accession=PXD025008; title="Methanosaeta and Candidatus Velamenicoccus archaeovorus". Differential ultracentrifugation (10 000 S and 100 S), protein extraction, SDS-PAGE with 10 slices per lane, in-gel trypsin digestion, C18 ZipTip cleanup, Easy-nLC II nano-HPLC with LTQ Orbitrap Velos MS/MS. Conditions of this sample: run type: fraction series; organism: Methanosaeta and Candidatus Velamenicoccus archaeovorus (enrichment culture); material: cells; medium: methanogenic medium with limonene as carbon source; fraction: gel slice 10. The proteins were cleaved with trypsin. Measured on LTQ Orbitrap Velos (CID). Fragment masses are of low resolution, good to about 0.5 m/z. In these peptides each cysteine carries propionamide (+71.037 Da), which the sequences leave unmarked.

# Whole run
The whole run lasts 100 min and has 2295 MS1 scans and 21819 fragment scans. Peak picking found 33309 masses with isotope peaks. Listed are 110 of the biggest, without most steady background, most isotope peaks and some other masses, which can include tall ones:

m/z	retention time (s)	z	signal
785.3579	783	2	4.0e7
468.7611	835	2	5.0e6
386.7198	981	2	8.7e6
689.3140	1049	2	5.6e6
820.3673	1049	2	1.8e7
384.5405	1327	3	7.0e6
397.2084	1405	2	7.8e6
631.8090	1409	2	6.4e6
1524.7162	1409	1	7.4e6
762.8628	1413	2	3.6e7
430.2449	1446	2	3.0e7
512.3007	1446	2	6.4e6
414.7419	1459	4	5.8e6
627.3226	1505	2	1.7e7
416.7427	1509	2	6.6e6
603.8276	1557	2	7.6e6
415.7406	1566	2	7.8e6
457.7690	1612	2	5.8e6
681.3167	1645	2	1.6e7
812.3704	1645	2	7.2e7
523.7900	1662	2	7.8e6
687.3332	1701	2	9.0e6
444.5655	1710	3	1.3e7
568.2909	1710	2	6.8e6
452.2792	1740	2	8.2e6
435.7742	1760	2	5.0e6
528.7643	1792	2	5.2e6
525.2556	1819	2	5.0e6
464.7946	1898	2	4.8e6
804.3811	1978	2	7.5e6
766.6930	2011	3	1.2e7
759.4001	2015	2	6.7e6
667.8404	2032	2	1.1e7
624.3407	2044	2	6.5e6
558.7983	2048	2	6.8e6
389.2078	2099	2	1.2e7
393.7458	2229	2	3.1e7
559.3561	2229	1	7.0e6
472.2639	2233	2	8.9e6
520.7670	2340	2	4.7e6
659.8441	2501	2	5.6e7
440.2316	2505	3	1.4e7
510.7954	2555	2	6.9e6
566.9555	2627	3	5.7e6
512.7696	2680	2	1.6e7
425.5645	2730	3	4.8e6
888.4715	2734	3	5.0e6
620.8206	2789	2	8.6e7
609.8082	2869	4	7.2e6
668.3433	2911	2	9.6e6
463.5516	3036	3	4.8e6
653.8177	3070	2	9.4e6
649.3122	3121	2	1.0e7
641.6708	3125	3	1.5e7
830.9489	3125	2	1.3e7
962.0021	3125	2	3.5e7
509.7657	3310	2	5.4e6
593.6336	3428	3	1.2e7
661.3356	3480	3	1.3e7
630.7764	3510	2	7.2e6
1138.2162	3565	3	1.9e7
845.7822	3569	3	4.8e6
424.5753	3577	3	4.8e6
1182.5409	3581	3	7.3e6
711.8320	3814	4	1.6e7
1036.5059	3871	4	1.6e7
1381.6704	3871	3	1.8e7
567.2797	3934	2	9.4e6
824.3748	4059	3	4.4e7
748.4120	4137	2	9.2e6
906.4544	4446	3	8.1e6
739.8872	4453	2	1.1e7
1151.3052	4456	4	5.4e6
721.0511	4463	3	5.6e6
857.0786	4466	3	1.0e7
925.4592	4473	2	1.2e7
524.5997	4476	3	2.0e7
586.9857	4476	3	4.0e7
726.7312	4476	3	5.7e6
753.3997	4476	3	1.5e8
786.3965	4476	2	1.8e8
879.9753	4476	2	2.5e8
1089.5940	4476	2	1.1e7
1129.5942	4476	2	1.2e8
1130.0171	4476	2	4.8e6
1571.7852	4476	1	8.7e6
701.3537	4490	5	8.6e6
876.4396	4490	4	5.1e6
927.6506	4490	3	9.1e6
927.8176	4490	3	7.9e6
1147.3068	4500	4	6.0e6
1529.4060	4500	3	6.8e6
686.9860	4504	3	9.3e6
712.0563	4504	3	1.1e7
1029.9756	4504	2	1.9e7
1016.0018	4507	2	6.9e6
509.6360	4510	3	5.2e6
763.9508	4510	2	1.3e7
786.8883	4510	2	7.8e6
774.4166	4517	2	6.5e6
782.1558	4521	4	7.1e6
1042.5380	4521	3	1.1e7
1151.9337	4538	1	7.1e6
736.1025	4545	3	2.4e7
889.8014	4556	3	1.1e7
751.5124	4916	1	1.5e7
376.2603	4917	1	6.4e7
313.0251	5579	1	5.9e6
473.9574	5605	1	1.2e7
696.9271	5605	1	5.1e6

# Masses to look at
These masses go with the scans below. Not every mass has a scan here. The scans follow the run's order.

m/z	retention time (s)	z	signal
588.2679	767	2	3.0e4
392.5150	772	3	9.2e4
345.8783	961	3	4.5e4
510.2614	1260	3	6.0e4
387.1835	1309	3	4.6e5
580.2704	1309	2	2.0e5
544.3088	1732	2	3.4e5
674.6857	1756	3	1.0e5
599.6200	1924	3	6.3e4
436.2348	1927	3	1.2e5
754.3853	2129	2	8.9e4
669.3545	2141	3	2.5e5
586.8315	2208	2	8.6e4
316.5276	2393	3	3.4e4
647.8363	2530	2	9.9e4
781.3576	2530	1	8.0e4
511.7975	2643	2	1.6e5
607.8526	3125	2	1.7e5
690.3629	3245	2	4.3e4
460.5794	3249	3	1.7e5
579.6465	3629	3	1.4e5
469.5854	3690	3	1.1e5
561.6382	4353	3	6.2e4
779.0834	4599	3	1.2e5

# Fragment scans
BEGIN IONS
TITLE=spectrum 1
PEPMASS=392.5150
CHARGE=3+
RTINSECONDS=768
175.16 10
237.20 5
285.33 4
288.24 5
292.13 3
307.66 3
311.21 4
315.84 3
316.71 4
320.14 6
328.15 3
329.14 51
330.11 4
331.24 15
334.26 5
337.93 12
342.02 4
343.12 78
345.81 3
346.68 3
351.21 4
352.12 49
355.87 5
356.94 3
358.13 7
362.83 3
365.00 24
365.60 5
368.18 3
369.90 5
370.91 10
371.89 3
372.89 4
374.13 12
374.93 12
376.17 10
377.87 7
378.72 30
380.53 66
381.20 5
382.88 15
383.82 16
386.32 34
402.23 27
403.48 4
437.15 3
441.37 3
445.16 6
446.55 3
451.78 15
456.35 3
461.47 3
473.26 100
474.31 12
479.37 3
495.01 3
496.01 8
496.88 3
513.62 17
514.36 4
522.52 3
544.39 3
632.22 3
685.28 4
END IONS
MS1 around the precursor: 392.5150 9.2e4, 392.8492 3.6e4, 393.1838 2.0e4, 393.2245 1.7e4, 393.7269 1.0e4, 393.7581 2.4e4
Assignments: 175.16 y1, 288.24 y2, 343.12 b6-H2O++, 352.12 b6++, 378.72 b7-H2O++, 402.23 y3, 473.26 y4, 474.31 y4 M+1, 544.39 y5, 632.22 b5
First choice: M[+15.9949]HDMTAANLR
Probability correct: 65%
Runners-up: MHDM[+15.9949]TAANLR, 35%
These differ only in where the modification sits.

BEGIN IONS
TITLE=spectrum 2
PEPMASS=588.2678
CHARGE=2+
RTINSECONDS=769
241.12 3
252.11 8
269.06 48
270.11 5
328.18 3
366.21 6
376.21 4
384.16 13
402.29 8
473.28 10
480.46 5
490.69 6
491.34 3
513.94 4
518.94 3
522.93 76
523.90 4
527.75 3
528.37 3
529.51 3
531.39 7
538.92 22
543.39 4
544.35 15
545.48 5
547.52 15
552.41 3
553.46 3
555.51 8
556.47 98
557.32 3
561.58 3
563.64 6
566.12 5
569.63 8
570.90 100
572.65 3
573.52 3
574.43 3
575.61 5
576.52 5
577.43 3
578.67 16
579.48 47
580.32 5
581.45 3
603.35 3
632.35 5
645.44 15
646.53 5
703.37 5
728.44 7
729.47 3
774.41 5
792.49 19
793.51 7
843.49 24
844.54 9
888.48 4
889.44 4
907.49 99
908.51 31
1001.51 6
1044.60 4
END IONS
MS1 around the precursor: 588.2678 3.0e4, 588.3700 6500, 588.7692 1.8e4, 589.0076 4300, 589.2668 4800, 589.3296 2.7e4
Assignments: 241.12 a2, 269.06 b2, 366.21 b3-H2O, 384.16 b3, 402.29 y3, 473.28 y4, 522.93 y9++, 544.35 y5, 545.48 y5 M+1, 579.48 precursor-H2O++, 632.35 b5, 645.44 y6, 646.53 y6 M+1, 703.37 b6, 792.49 y7, 793.51 y7 M+1, 888.48 b8, 889.44 y8-H2O, 907.49 y8, 908.51 y8 M+1, 1001.51 b9, 1044.60 y9
First choice: MHDM[+15.9949]TAANLR
Probability correct: 99%

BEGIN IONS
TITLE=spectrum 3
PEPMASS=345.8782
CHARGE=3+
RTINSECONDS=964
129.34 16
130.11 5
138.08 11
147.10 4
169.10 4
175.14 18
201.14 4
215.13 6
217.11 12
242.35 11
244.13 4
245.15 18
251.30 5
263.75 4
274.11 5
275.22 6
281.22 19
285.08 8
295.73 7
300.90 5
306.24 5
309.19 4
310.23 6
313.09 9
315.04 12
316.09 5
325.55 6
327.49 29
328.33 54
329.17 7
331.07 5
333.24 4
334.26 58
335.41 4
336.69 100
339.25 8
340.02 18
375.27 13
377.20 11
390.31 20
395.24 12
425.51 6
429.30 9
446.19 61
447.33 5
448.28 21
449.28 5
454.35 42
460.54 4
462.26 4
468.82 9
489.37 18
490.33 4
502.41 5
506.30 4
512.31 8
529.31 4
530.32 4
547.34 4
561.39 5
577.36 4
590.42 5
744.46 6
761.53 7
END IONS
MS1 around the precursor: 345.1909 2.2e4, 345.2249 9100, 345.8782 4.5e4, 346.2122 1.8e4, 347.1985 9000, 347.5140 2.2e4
Assignments: 138.08 y2++, 147.10 y1, 169.10 b2-NH3, 245.15 y4++, 275.22 y2, 295.73 y5++, 333.24 b3, 340.02 precursor-H2O+++, 390.31 y3, 446.19 b4, 447.33 b4 M+1, 454.35 y8++, 489.37 y4, 490.33 y4 M+1, 547.34 b5, 590.42 y5, 761.53 b7
First choice: KGFLTVDKK
Probability correct: 99%

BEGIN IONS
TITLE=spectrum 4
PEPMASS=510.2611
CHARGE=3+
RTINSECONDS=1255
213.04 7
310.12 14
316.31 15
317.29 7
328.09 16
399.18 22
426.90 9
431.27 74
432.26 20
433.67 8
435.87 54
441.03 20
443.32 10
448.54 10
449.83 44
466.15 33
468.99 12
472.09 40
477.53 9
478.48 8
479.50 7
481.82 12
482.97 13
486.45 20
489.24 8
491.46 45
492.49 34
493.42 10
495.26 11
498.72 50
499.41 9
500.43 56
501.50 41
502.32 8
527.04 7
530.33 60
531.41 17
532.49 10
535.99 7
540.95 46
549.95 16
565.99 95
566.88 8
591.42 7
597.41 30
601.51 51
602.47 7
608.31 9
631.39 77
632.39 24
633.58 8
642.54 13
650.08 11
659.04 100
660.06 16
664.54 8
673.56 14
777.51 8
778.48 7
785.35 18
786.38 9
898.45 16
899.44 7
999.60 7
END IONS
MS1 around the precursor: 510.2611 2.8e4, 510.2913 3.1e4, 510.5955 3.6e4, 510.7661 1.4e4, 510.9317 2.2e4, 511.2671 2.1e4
Assignments: 213.04 b2, 310.12 b3-H2O, 316.31 y6++, 328.09 b3, 399.18 b4, 431.27 y4, 432.26 y4 M+1, 449.83 b9++, 472.09 y14+++, 491.46 b10-H2O++, 500.43 b10++, 530.33 y5, 531.41 y5 M+1, 540.95 b11-H2O++, 549.95 b11++, 565.99 y11++, 601.51 y12++, 631.39 y6, 632.39 y6 M+1, 642.54 b13++, 659.04 y13++, 785.35 b8, 786.38 b8 M+1, 898.45 b9, 899.44 b9 M+1, 999.60 b10
First choice: DPDAGKSNITVNAAR
Probability correct: 99%

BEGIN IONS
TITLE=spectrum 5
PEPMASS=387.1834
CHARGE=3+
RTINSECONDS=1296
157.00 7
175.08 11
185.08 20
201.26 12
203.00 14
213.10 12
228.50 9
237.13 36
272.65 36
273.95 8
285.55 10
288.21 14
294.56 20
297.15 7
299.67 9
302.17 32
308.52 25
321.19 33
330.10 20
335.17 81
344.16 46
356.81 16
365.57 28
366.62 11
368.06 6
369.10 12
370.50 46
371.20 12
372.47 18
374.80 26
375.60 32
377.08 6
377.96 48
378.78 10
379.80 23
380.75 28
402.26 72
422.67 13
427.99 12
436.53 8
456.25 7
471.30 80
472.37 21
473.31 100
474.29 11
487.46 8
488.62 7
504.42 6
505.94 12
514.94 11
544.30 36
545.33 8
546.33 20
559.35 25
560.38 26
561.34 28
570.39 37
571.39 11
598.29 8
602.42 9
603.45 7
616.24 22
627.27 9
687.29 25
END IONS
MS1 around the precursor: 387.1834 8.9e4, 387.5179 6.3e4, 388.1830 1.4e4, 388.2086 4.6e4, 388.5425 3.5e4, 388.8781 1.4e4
Against scan 2, the neutral mass is about 15.99 Da lighter. The peaks in common include that scan's y3, y4 and y5. Shifted by that mass, divided by the ion's charge: scan 2's b5 to 616.24, b6 to 687.29, y9++ to 514.94.
Assignments: 175.08 y1, 237.13 y4++, 272.65 y5++, 288.21 y2, 335.17 b6-H2O++, 344.16 b6++, 379.80 b7++ or y7-H2O++, 402.26 y3, 456.25 y4-NH3, 473.31 y4, 474.29 y4 M+1, 514.94 y9++, 544.30 y5, 545.33 y5 M+1, 616.24 b5, 687.29 b6
First choice: MHDMTAANLR
Probability correct: 99%

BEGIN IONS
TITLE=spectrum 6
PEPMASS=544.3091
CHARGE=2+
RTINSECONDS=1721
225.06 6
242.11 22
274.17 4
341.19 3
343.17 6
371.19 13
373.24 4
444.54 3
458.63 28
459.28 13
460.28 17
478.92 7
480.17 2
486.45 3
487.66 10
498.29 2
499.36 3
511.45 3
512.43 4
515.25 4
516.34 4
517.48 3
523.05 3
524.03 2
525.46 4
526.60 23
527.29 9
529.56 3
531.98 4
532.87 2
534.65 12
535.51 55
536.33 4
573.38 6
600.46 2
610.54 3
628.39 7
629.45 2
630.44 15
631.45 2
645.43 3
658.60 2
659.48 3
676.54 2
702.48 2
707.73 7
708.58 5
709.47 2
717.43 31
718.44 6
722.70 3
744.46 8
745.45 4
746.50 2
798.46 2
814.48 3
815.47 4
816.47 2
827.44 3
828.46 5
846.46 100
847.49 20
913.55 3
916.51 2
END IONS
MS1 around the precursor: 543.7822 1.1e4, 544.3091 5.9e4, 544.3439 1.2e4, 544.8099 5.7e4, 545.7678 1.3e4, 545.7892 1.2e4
Assignments: 225.06 b2-NH3, 242.11 b2, 274.17 y2, 343.17 a3, 371.19 b3, 373.24 y3, 460.28 y4, 487.66 y9++, 498.29 b5-NH3, 515.25 b5, 535.51 precursor-H2O++, 573.38 y5, 628.39 b6, 629.45 b6 M+1, 630.44 y6, 631.45 y6 M+1, 717.43 y7, 718.44 y7 M+1, 814.48 b8, 828.46 y8-H2O, 846.46 y8, 847.49 y8 M+1, 913.55 b9
First choice: LQESGISVVR
Probability correct: 99%

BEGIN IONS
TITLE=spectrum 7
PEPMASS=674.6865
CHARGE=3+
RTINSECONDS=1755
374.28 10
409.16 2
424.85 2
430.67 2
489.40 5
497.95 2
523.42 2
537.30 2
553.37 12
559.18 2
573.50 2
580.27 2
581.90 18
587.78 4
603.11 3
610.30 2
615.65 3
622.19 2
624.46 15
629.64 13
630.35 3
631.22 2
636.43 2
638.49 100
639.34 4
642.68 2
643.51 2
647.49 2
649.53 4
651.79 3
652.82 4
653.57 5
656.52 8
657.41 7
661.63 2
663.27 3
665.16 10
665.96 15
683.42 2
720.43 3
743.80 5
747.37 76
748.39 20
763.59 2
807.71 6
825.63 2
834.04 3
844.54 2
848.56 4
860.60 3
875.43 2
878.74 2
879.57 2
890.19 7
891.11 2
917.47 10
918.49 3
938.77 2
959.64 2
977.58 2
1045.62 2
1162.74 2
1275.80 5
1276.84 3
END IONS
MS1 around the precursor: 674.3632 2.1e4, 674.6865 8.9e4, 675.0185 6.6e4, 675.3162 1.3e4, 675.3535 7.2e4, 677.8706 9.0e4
Assignments: 374.28 y6++, 489.40 b10++, 523.42 y9++, 537.30 y4, 553.37 b11++, 581.90 b12++, 587.78 y10++, 629.64 b13-H2O++, 638.49 b13++, 649.53 b7, 720.43 b8, 747.37 y6, 748.39 y6 M+1, 807.71 b16++, 834.04 y15++, 848.56 b9, 860.60 y7, 917.47 y8, 918.49 y8 M+1, 938.77 b18++, 977.58 b10, 1045.62 y9, 1275.80 b13, 1276.84 b13 M+1
First choice: AAGRPPVAQEQGIPLQDM[+15.9949]K
Probability correct: 99%

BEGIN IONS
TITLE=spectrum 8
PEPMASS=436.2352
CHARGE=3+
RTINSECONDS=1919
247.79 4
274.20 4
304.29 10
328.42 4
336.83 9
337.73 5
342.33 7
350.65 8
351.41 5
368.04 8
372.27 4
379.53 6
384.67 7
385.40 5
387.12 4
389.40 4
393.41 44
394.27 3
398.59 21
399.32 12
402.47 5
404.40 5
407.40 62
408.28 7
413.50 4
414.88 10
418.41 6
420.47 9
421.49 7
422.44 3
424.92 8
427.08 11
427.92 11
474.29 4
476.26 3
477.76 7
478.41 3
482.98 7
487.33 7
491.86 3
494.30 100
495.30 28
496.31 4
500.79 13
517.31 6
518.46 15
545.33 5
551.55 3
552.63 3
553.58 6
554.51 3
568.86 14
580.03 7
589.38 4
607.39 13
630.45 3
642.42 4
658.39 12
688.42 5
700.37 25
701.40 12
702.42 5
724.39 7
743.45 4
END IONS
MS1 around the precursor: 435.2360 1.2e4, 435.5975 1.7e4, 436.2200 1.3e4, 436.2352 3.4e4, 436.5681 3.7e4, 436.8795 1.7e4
Assignments: 274.20 y2, 304.29 y5++ or b3-H2O, 350.65 b6++, 407.40 b7++, 494.30 y4, 495.30 y4 M+1, 607.39 y5, 700.37 b6, 701.40 b6 M+1
First choice: LAHTNYLGYVR
Probability correct: 45%
Runners-up: none of these, 55%

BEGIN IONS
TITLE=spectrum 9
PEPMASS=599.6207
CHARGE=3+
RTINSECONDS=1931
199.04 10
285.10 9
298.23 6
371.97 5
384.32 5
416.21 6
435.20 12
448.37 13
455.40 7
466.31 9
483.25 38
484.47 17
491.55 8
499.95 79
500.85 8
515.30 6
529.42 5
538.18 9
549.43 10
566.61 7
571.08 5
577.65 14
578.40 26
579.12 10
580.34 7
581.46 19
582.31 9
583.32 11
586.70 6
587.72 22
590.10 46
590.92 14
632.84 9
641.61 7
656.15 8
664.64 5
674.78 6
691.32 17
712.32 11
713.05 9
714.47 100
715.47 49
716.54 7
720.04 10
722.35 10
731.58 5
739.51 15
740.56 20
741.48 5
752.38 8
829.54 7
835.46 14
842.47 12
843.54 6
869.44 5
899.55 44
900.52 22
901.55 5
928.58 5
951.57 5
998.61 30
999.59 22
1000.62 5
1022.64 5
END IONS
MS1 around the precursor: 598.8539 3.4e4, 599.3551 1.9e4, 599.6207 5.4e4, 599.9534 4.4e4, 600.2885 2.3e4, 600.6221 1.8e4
Assignments: 416.21 y4, 435.20 b8++, 515.30 y5, 538.18 y10++ or a5, 583.32 b11-H2O++, 587.72 y11++, 632.84 b12-H2O++, 691.32 b13++, 720.04 b14++, 722.35 b7, 829.54 y8, 869.44 b8, 928.58 y9
First choice: DHSEPGVM[+15.9949]VNTVVGPDK
Probability correct: 99%

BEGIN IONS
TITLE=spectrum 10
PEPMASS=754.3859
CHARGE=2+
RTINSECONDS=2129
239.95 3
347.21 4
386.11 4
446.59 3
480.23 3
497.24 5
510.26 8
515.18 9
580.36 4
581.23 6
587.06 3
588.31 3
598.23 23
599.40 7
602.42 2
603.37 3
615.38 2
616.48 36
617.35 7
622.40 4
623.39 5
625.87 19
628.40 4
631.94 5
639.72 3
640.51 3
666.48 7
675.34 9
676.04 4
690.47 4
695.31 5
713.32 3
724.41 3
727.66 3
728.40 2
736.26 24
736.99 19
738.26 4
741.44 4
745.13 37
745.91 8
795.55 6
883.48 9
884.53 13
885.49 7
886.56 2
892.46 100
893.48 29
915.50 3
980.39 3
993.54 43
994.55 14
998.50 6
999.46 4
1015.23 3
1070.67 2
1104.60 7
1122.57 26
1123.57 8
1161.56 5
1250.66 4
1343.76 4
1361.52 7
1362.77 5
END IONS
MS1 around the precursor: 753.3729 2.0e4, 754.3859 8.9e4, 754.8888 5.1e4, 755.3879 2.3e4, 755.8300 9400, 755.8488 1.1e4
Assignments: 347.21 y3, 386.11 b4, 510.26 y4, 515.18 b5, 598.23 b6-H2O, 616.48 b6, 617.35 b6 M+1, 623.39 y5, 625.87 y11++, 675.34 y12++, 695.31 b7-H2O, 713.32 b7, 738.26 y6, 745.13 precursor-H2O++, 795.55 y7, 892.46 y8, 893.48 y8 M+1, 980.39 b10-H2O, 993.54 y9, 994.55 y9 M+1, 998.50 b10, 999.46 b10 M+1, 1104.60 y10-H2O, 1122.57 y10, 1123.57 y10 M+1, 1161.56 b11, 1250.66 y11, 1343.76 b13-H2O, 1361.52 b13
First choice: GTVQETPGDIYTVK
Probability correct: 99%

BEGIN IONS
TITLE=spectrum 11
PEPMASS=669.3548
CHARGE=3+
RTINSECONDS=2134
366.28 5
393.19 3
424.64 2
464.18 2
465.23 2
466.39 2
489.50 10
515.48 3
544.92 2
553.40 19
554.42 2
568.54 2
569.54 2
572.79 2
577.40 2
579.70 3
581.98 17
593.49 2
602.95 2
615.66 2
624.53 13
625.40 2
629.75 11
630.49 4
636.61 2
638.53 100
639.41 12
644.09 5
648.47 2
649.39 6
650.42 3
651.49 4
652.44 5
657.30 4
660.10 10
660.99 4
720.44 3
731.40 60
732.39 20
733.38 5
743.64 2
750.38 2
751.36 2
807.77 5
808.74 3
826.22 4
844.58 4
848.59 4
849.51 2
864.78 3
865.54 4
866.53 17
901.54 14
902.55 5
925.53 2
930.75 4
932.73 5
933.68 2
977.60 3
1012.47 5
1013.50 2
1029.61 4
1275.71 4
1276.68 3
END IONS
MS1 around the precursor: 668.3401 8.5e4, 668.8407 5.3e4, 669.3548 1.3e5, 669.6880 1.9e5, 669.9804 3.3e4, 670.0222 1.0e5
Relative to scan 7, the neutral mass is about 16.00 Da lighter. The peaks in common include that scan's b8, b9, b10, b10++, b11++, b12++, b13 and b13++. Shifted by that mass, divided by the ion's charge: scan 7's y6 to 731.40, y7 to 844.58, y8 to 901.54, y9 to 1029.61, y9++ to 515.48.
Assignments: 393.19 y3, 489.50 b10++, 515.48 y9++, 553.40 b11++, 581.98 b12++, 629.75 b13-H2O++ or b13-NH3++, 638.53 b13++, 644.09 y11++, 649.39 b7, 650.42 b7 M+1, 720.44 b8, 731.40 y6, 732.39 y6 M+1, 844.58 y7, 848.59 b9, 849.51 b9 M+1, 901.54 y8, 902.55 y8 M+1, 932.73 y17++, 977.60 b10, 1029.61 y9, 1275.71 b13, 1276.68 b13 M+1
First choice: AAGRPPVAQEQGIPLQDMK
Probability correct: 99%

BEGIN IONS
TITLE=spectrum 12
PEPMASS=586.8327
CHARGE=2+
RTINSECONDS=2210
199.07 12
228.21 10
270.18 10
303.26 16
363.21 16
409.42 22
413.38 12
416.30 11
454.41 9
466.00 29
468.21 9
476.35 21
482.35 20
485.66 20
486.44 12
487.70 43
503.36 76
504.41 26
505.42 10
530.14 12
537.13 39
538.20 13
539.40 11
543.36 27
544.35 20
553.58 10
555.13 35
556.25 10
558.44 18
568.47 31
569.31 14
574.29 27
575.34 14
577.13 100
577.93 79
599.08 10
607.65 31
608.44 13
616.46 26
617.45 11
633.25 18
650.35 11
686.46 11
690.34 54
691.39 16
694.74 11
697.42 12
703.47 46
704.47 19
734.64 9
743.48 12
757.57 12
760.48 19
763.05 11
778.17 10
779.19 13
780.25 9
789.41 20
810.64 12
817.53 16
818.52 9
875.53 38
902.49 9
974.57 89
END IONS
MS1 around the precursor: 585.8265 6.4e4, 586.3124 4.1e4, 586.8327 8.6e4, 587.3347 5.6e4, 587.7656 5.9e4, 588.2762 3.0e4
Assignments: 199.07 b2, 270.18 a3, 363.21 y3, 413.38 b4, 476.35 y4, 487.70 y9++, 686.46 y6-NH3, 697.42 b7, 703.47 y6, 704.47 y6 M+1, 743.48 y7-NH3, 760.48 y7, 810.64 b8, 875.53 y8, 974.57 y9
First choice: VVVDGNLITSR
Probability correct: 85%
Runners-up: VVVDGNIITSR, 15%
These differ only by I and L, which have the same mass.

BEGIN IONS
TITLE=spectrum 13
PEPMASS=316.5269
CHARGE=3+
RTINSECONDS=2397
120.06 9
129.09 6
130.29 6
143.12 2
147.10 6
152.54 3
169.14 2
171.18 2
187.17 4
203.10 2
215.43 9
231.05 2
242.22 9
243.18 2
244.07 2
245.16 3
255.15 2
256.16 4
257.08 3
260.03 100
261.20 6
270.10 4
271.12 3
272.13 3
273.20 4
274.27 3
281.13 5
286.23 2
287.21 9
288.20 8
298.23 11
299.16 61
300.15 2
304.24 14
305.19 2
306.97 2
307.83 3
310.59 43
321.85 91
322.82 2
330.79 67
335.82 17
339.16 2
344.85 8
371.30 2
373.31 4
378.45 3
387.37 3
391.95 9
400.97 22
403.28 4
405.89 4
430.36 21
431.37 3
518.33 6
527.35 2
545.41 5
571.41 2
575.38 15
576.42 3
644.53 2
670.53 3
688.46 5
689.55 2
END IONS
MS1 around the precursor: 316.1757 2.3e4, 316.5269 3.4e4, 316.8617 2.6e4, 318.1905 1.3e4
Assignments: 120.06 F immonium, 147.10 y1, 242.22 y2-H2O, 260.03 b4++, 273.20 y5++, 287.21 b2-NH3, 304.24 b2, 310.59 precursor-H2O+++, 335.82 b6-H2O++, 344.85 b6++, 373.31 y3, 391.95 y7-H2O++, 400.97 y7++, 403.28 b3, 430.36 y4, 431.37 y4 M+1, 518.33 b4, 545.41 y5, 575.38 b5, 576.42 b5 M+1, 644.53 y6, 688.46 b6, 689.55 b6 M+1
First choice: FRVDGILK
Probability correct: 99%

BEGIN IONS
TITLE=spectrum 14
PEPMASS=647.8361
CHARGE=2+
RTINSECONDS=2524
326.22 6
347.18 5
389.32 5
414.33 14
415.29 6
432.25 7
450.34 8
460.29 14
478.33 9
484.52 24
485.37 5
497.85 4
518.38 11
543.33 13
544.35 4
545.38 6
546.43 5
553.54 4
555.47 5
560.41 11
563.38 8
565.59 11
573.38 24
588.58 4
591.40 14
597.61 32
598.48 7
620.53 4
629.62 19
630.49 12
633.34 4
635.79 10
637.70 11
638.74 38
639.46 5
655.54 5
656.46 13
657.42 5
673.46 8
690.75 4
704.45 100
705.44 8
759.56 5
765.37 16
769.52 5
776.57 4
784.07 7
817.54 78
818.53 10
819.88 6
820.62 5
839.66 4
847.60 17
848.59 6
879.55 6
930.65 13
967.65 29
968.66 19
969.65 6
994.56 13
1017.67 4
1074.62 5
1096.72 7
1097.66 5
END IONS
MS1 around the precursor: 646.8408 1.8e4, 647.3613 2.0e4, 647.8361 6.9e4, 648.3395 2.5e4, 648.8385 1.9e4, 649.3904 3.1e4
Assignments: 347.18 b4-H2O, 389.32 y3, 450.34 a5, 460.29 b5-H2O, 478.33 b5, 518.38 y4, 563.38 a6, 573.38 b6-H2O, 591.40 b6, 638.74 precursor-H2O++, 704.45 y6, 705.44 y6 M+1, 817.54 y7, 818.53 y7 M+1, 930.65 y8, 1017.67 y9, 1074.62 y10
First choice: YGGSILGEETIR
Probability correct: 99%

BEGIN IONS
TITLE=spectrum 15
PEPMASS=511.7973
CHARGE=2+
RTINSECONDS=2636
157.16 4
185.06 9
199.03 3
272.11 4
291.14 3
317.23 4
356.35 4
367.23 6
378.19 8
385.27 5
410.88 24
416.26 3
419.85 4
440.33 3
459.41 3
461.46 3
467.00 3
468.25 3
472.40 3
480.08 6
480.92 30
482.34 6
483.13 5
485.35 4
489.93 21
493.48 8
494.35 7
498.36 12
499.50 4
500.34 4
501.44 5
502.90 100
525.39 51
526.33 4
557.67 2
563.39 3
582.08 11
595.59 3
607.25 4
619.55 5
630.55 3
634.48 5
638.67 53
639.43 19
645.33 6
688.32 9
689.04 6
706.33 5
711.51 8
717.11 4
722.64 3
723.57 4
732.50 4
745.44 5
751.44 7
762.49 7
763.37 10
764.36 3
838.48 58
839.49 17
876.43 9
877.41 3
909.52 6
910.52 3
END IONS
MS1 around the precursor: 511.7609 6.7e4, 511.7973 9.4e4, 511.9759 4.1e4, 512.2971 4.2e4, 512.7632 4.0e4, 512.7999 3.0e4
Assignments: 157.16 a2, 185.06 b2, 272.11 b3, 291.14 y3, 367.23 b4-H2O, 378.19 y4, 385.27 b4, 410.88 y8-H2O++, 498.36 b5, 499.50 b5 M+1, 502.90 precursor-H2O++, 525.39 y5, 526.33 y5 M+1, 645.33 b6, 732.50 b7, 751.44 y7, 838.48 y8, 839.49 y8 M+1, 876.43 b9, 877.41 b9 M+1, 909.52 y9, 910.52 y9 M+1
First choice: IASLIFSSGK
Probability correct: 99%

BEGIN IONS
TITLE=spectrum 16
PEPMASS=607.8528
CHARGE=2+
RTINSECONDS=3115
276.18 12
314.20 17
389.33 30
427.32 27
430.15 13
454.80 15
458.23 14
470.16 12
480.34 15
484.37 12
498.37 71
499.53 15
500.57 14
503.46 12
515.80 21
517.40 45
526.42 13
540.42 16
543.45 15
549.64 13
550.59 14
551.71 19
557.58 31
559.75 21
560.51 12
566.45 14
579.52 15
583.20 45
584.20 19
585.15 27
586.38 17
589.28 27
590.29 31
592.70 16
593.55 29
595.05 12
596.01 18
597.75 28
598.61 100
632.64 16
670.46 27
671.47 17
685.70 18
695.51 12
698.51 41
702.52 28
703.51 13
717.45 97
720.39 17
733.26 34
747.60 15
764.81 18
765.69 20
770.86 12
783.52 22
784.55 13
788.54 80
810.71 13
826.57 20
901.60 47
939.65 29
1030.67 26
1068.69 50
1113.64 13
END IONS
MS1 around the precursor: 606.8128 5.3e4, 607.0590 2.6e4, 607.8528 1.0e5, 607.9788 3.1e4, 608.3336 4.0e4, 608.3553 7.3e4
Assignments: 276.18 y2, 314.20 b3, 389.33 y3, 427.32 b4, 480.34 b5-H2O, 498.37 b5, 499.53 b5 M+1, 517.40 y4, 598.61 precursor-H2O++, 698.51 b7, 717.45 y6, 788.54 y7, 826.57 b8, 901.60 y8, 939.65 b9, 1030.67 y9, 1068.69 b10
First choice: ALELALSQIEK
Probability correct: 99%

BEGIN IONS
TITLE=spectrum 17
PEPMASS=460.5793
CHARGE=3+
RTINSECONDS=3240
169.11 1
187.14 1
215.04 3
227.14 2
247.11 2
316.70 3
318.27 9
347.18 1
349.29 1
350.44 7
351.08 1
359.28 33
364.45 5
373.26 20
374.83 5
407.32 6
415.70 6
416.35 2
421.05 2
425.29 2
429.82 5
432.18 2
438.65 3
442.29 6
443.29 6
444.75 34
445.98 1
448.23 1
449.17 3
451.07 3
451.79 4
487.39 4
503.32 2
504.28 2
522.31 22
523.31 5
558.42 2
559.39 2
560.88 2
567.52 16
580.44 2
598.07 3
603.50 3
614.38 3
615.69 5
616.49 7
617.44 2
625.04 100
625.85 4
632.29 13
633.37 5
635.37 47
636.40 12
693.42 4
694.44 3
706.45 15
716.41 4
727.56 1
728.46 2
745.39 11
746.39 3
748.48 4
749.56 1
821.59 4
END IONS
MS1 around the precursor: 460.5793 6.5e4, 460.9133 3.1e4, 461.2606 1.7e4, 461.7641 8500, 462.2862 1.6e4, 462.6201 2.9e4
Assignments: 247.11 b2, 316.70 b5++, 318.27 y5++, 373.26 b6++, 374.83 y6++, 407.32 y3, 429.82 b7++, 487.39 b8++, 522.31 y4, 523.31 y4 M+1, 560.88 b9++, 567.52 y9++, 625.04 y10++, 632.29 b5, 633.37 b5 M+1, 635.37 y5, 636.40 y5 M+1, 745.39 b6, 746.39 b6 M+1, 748.48 y6, 749.56 y6 M+1
First choice: MDKQEIIDFIK
Probability correct: 99%

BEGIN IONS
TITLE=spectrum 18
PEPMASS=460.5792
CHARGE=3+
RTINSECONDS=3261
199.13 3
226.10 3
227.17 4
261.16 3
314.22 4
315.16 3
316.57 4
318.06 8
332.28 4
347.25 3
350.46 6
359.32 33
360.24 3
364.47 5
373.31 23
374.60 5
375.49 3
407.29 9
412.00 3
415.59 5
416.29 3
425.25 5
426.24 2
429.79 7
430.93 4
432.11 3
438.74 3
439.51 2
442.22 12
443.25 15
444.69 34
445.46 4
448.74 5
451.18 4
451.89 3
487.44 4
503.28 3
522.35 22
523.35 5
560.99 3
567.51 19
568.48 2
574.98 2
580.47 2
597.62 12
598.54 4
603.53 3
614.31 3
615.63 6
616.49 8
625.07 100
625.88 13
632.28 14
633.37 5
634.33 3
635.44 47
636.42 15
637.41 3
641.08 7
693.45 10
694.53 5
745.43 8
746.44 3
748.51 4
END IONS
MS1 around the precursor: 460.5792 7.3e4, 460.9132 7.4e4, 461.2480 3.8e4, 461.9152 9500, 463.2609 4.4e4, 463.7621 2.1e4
The same precursor as scan 17 and at about the same time. The peaks in common include that scan's b6++, y3, y4, y5, y5++, y6, y9++ and y10++.
Assignments: 318.06 y5++, 347.25 a3, 373.31 b6++, 407.29 y3, 503.28 b4, 522.35 y4, 523.35 y4 M+1, 567.51 y9++, 625.07 y10++, 632.28 b5, 633.37 b5 M+1, 635.44 y5, 636.42 y5 M+1, 745.43 b6, 746.44 b6 M+1, 748.51 y6
First choice: MDKQEIIDFIK
Probability correct: 99%

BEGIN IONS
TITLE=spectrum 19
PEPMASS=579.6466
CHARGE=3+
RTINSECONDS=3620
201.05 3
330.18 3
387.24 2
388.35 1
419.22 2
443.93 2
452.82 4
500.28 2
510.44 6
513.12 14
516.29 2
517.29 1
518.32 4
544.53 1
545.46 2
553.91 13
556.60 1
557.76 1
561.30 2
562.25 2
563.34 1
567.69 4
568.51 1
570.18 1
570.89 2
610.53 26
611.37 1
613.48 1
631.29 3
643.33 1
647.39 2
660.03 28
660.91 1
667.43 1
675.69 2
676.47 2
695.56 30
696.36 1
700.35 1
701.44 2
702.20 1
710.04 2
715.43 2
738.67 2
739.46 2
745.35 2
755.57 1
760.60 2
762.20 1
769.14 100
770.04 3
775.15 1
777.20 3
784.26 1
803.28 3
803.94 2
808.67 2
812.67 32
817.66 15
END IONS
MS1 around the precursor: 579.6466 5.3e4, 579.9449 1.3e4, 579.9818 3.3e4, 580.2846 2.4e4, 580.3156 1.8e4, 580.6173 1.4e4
Assignments: 201.05 b2, 330.18 b3-H2O, 387.24 y3, 419.22 b4, 452.82 y7++, 500.28 b5-H2O, 510.44 y8++, 513.12 y13+++, 518.32 b5, 553.91 y9++, 610.53 y10++, 631.29 b6, 660.03 y11++, 695.56 y12++, 769.14 y13++, 812.67 y14++
First choice: LSFAVLSDEKMEVLR
Probability correct: 99%

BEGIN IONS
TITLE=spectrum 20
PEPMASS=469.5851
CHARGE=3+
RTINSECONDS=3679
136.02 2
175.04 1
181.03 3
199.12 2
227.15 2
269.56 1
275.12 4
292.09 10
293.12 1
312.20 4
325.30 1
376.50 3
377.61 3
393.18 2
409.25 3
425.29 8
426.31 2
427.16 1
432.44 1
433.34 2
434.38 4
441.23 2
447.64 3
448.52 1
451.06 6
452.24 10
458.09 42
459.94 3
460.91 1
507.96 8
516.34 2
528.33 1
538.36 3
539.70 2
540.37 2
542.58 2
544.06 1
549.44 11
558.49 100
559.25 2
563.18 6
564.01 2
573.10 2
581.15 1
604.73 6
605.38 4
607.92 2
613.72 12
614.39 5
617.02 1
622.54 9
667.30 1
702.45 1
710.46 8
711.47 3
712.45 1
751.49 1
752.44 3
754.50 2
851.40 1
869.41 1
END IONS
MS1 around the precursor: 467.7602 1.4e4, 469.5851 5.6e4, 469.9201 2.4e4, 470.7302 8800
Assignments: 275.12 b2-NH3, 292.09 b2, 312.20 y2, 425.29 y3, 426.31 y3 M+1, 434.38 y7++, 507.96 y8++, 538.36 y4, 540.37 b4, 549.44 y9-H2O++, 558.49 y9++, 613.72 y10-H2O++ or y10-NH3++, 622.54 y10++
First choice: YQTFLSELIHR
Probability correct: 99%

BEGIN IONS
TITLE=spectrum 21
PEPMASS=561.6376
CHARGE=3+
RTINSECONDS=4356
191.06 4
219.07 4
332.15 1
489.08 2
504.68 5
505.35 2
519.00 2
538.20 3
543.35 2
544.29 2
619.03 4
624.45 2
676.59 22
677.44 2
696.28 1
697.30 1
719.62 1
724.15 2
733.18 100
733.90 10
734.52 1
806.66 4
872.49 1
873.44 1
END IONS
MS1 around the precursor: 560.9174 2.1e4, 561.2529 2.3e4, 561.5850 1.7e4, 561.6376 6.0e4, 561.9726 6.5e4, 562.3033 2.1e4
Assignments: none
First choice: no confident match

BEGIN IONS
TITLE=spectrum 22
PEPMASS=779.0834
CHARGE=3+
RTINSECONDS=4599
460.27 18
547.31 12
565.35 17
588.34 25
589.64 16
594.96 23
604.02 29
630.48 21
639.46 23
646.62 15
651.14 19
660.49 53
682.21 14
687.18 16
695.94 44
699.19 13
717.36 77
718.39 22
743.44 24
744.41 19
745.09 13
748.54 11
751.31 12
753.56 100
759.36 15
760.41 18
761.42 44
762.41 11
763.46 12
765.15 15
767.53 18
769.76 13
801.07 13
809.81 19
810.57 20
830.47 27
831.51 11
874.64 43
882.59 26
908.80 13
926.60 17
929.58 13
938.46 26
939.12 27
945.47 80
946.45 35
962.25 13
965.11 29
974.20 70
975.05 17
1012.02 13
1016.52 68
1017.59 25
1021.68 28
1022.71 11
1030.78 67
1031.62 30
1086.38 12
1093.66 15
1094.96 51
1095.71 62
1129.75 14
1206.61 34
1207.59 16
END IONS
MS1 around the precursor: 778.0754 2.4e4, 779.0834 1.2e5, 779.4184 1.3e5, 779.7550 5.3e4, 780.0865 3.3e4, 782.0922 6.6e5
Assignments: 460.27 y4, 547.31 b10++, 565.35 y10++, 588.34 y5, 594.96 b11-H2O++, 604.02 b11++, 660.49 b12++, 695.94 b13++, 717.36 y6, 718.39 y6 M+1, 753.56 b14++, 801.07 b15-H2O++, 830.47 y7, 831.51 y7 M+1, 874.64 b16++, 926.60 y16++, 929.58 b17-H2O++, 938.46 b17++, 945.47 y8, 946.45 y8 M+1, 965.11 b18-H2O++, 974.20 b18++, 1012.02 y18++, 1016.52 y9, 1017.59 y9 M+1, 1021.68 b19-H2O++, 1030.78 b19++, 1094.96 b20++, 1129.75 y10, 1206.61 b11, 1207.59 b11 M+1
First choice: LSIGIEHIDDILADIEQALEK
Probability correct: 99%

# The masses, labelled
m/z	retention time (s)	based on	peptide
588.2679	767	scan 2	MHDM[+15.9949]TAANLR
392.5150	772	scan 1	M[+15.9949]HDMTAANLR (site uncertain)
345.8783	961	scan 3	KGFLTVDKK
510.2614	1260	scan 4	DPDAGKSNITVNAAR
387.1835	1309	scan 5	MHDMTAANLR
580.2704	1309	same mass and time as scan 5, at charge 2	MHDMTAANLR
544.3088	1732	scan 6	LQESGISVVR
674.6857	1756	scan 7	AAGRPPVAQEQGIPLQDM[+15.9949]K
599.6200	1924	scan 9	DHSEPGVM[+15.9949]VNTVVGPDK
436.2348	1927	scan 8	LAHTNYLGYVR (only a guess)
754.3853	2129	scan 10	GTVQETPGDIYTVK
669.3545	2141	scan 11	AAGRPPVAQEQGIPLQDMK
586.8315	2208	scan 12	VVVDGNLITSR
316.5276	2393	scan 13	FRVDGILK
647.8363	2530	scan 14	YGGSILGEETIR
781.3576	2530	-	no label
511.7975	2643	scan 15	IASLIFSSGK
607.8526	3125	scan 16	ALELALSQIEK
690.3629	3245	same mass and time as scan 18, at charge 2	MDKQEIIDFIK
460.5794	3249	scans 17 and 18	MDKQEIIDFIK
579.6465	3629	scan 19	LSFAVLSDEKMEVLR
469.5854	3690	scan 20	YQTFLSELIHR
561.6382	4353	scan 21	no label
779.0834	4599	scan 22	LSIGIEHIDDILADIEQALEK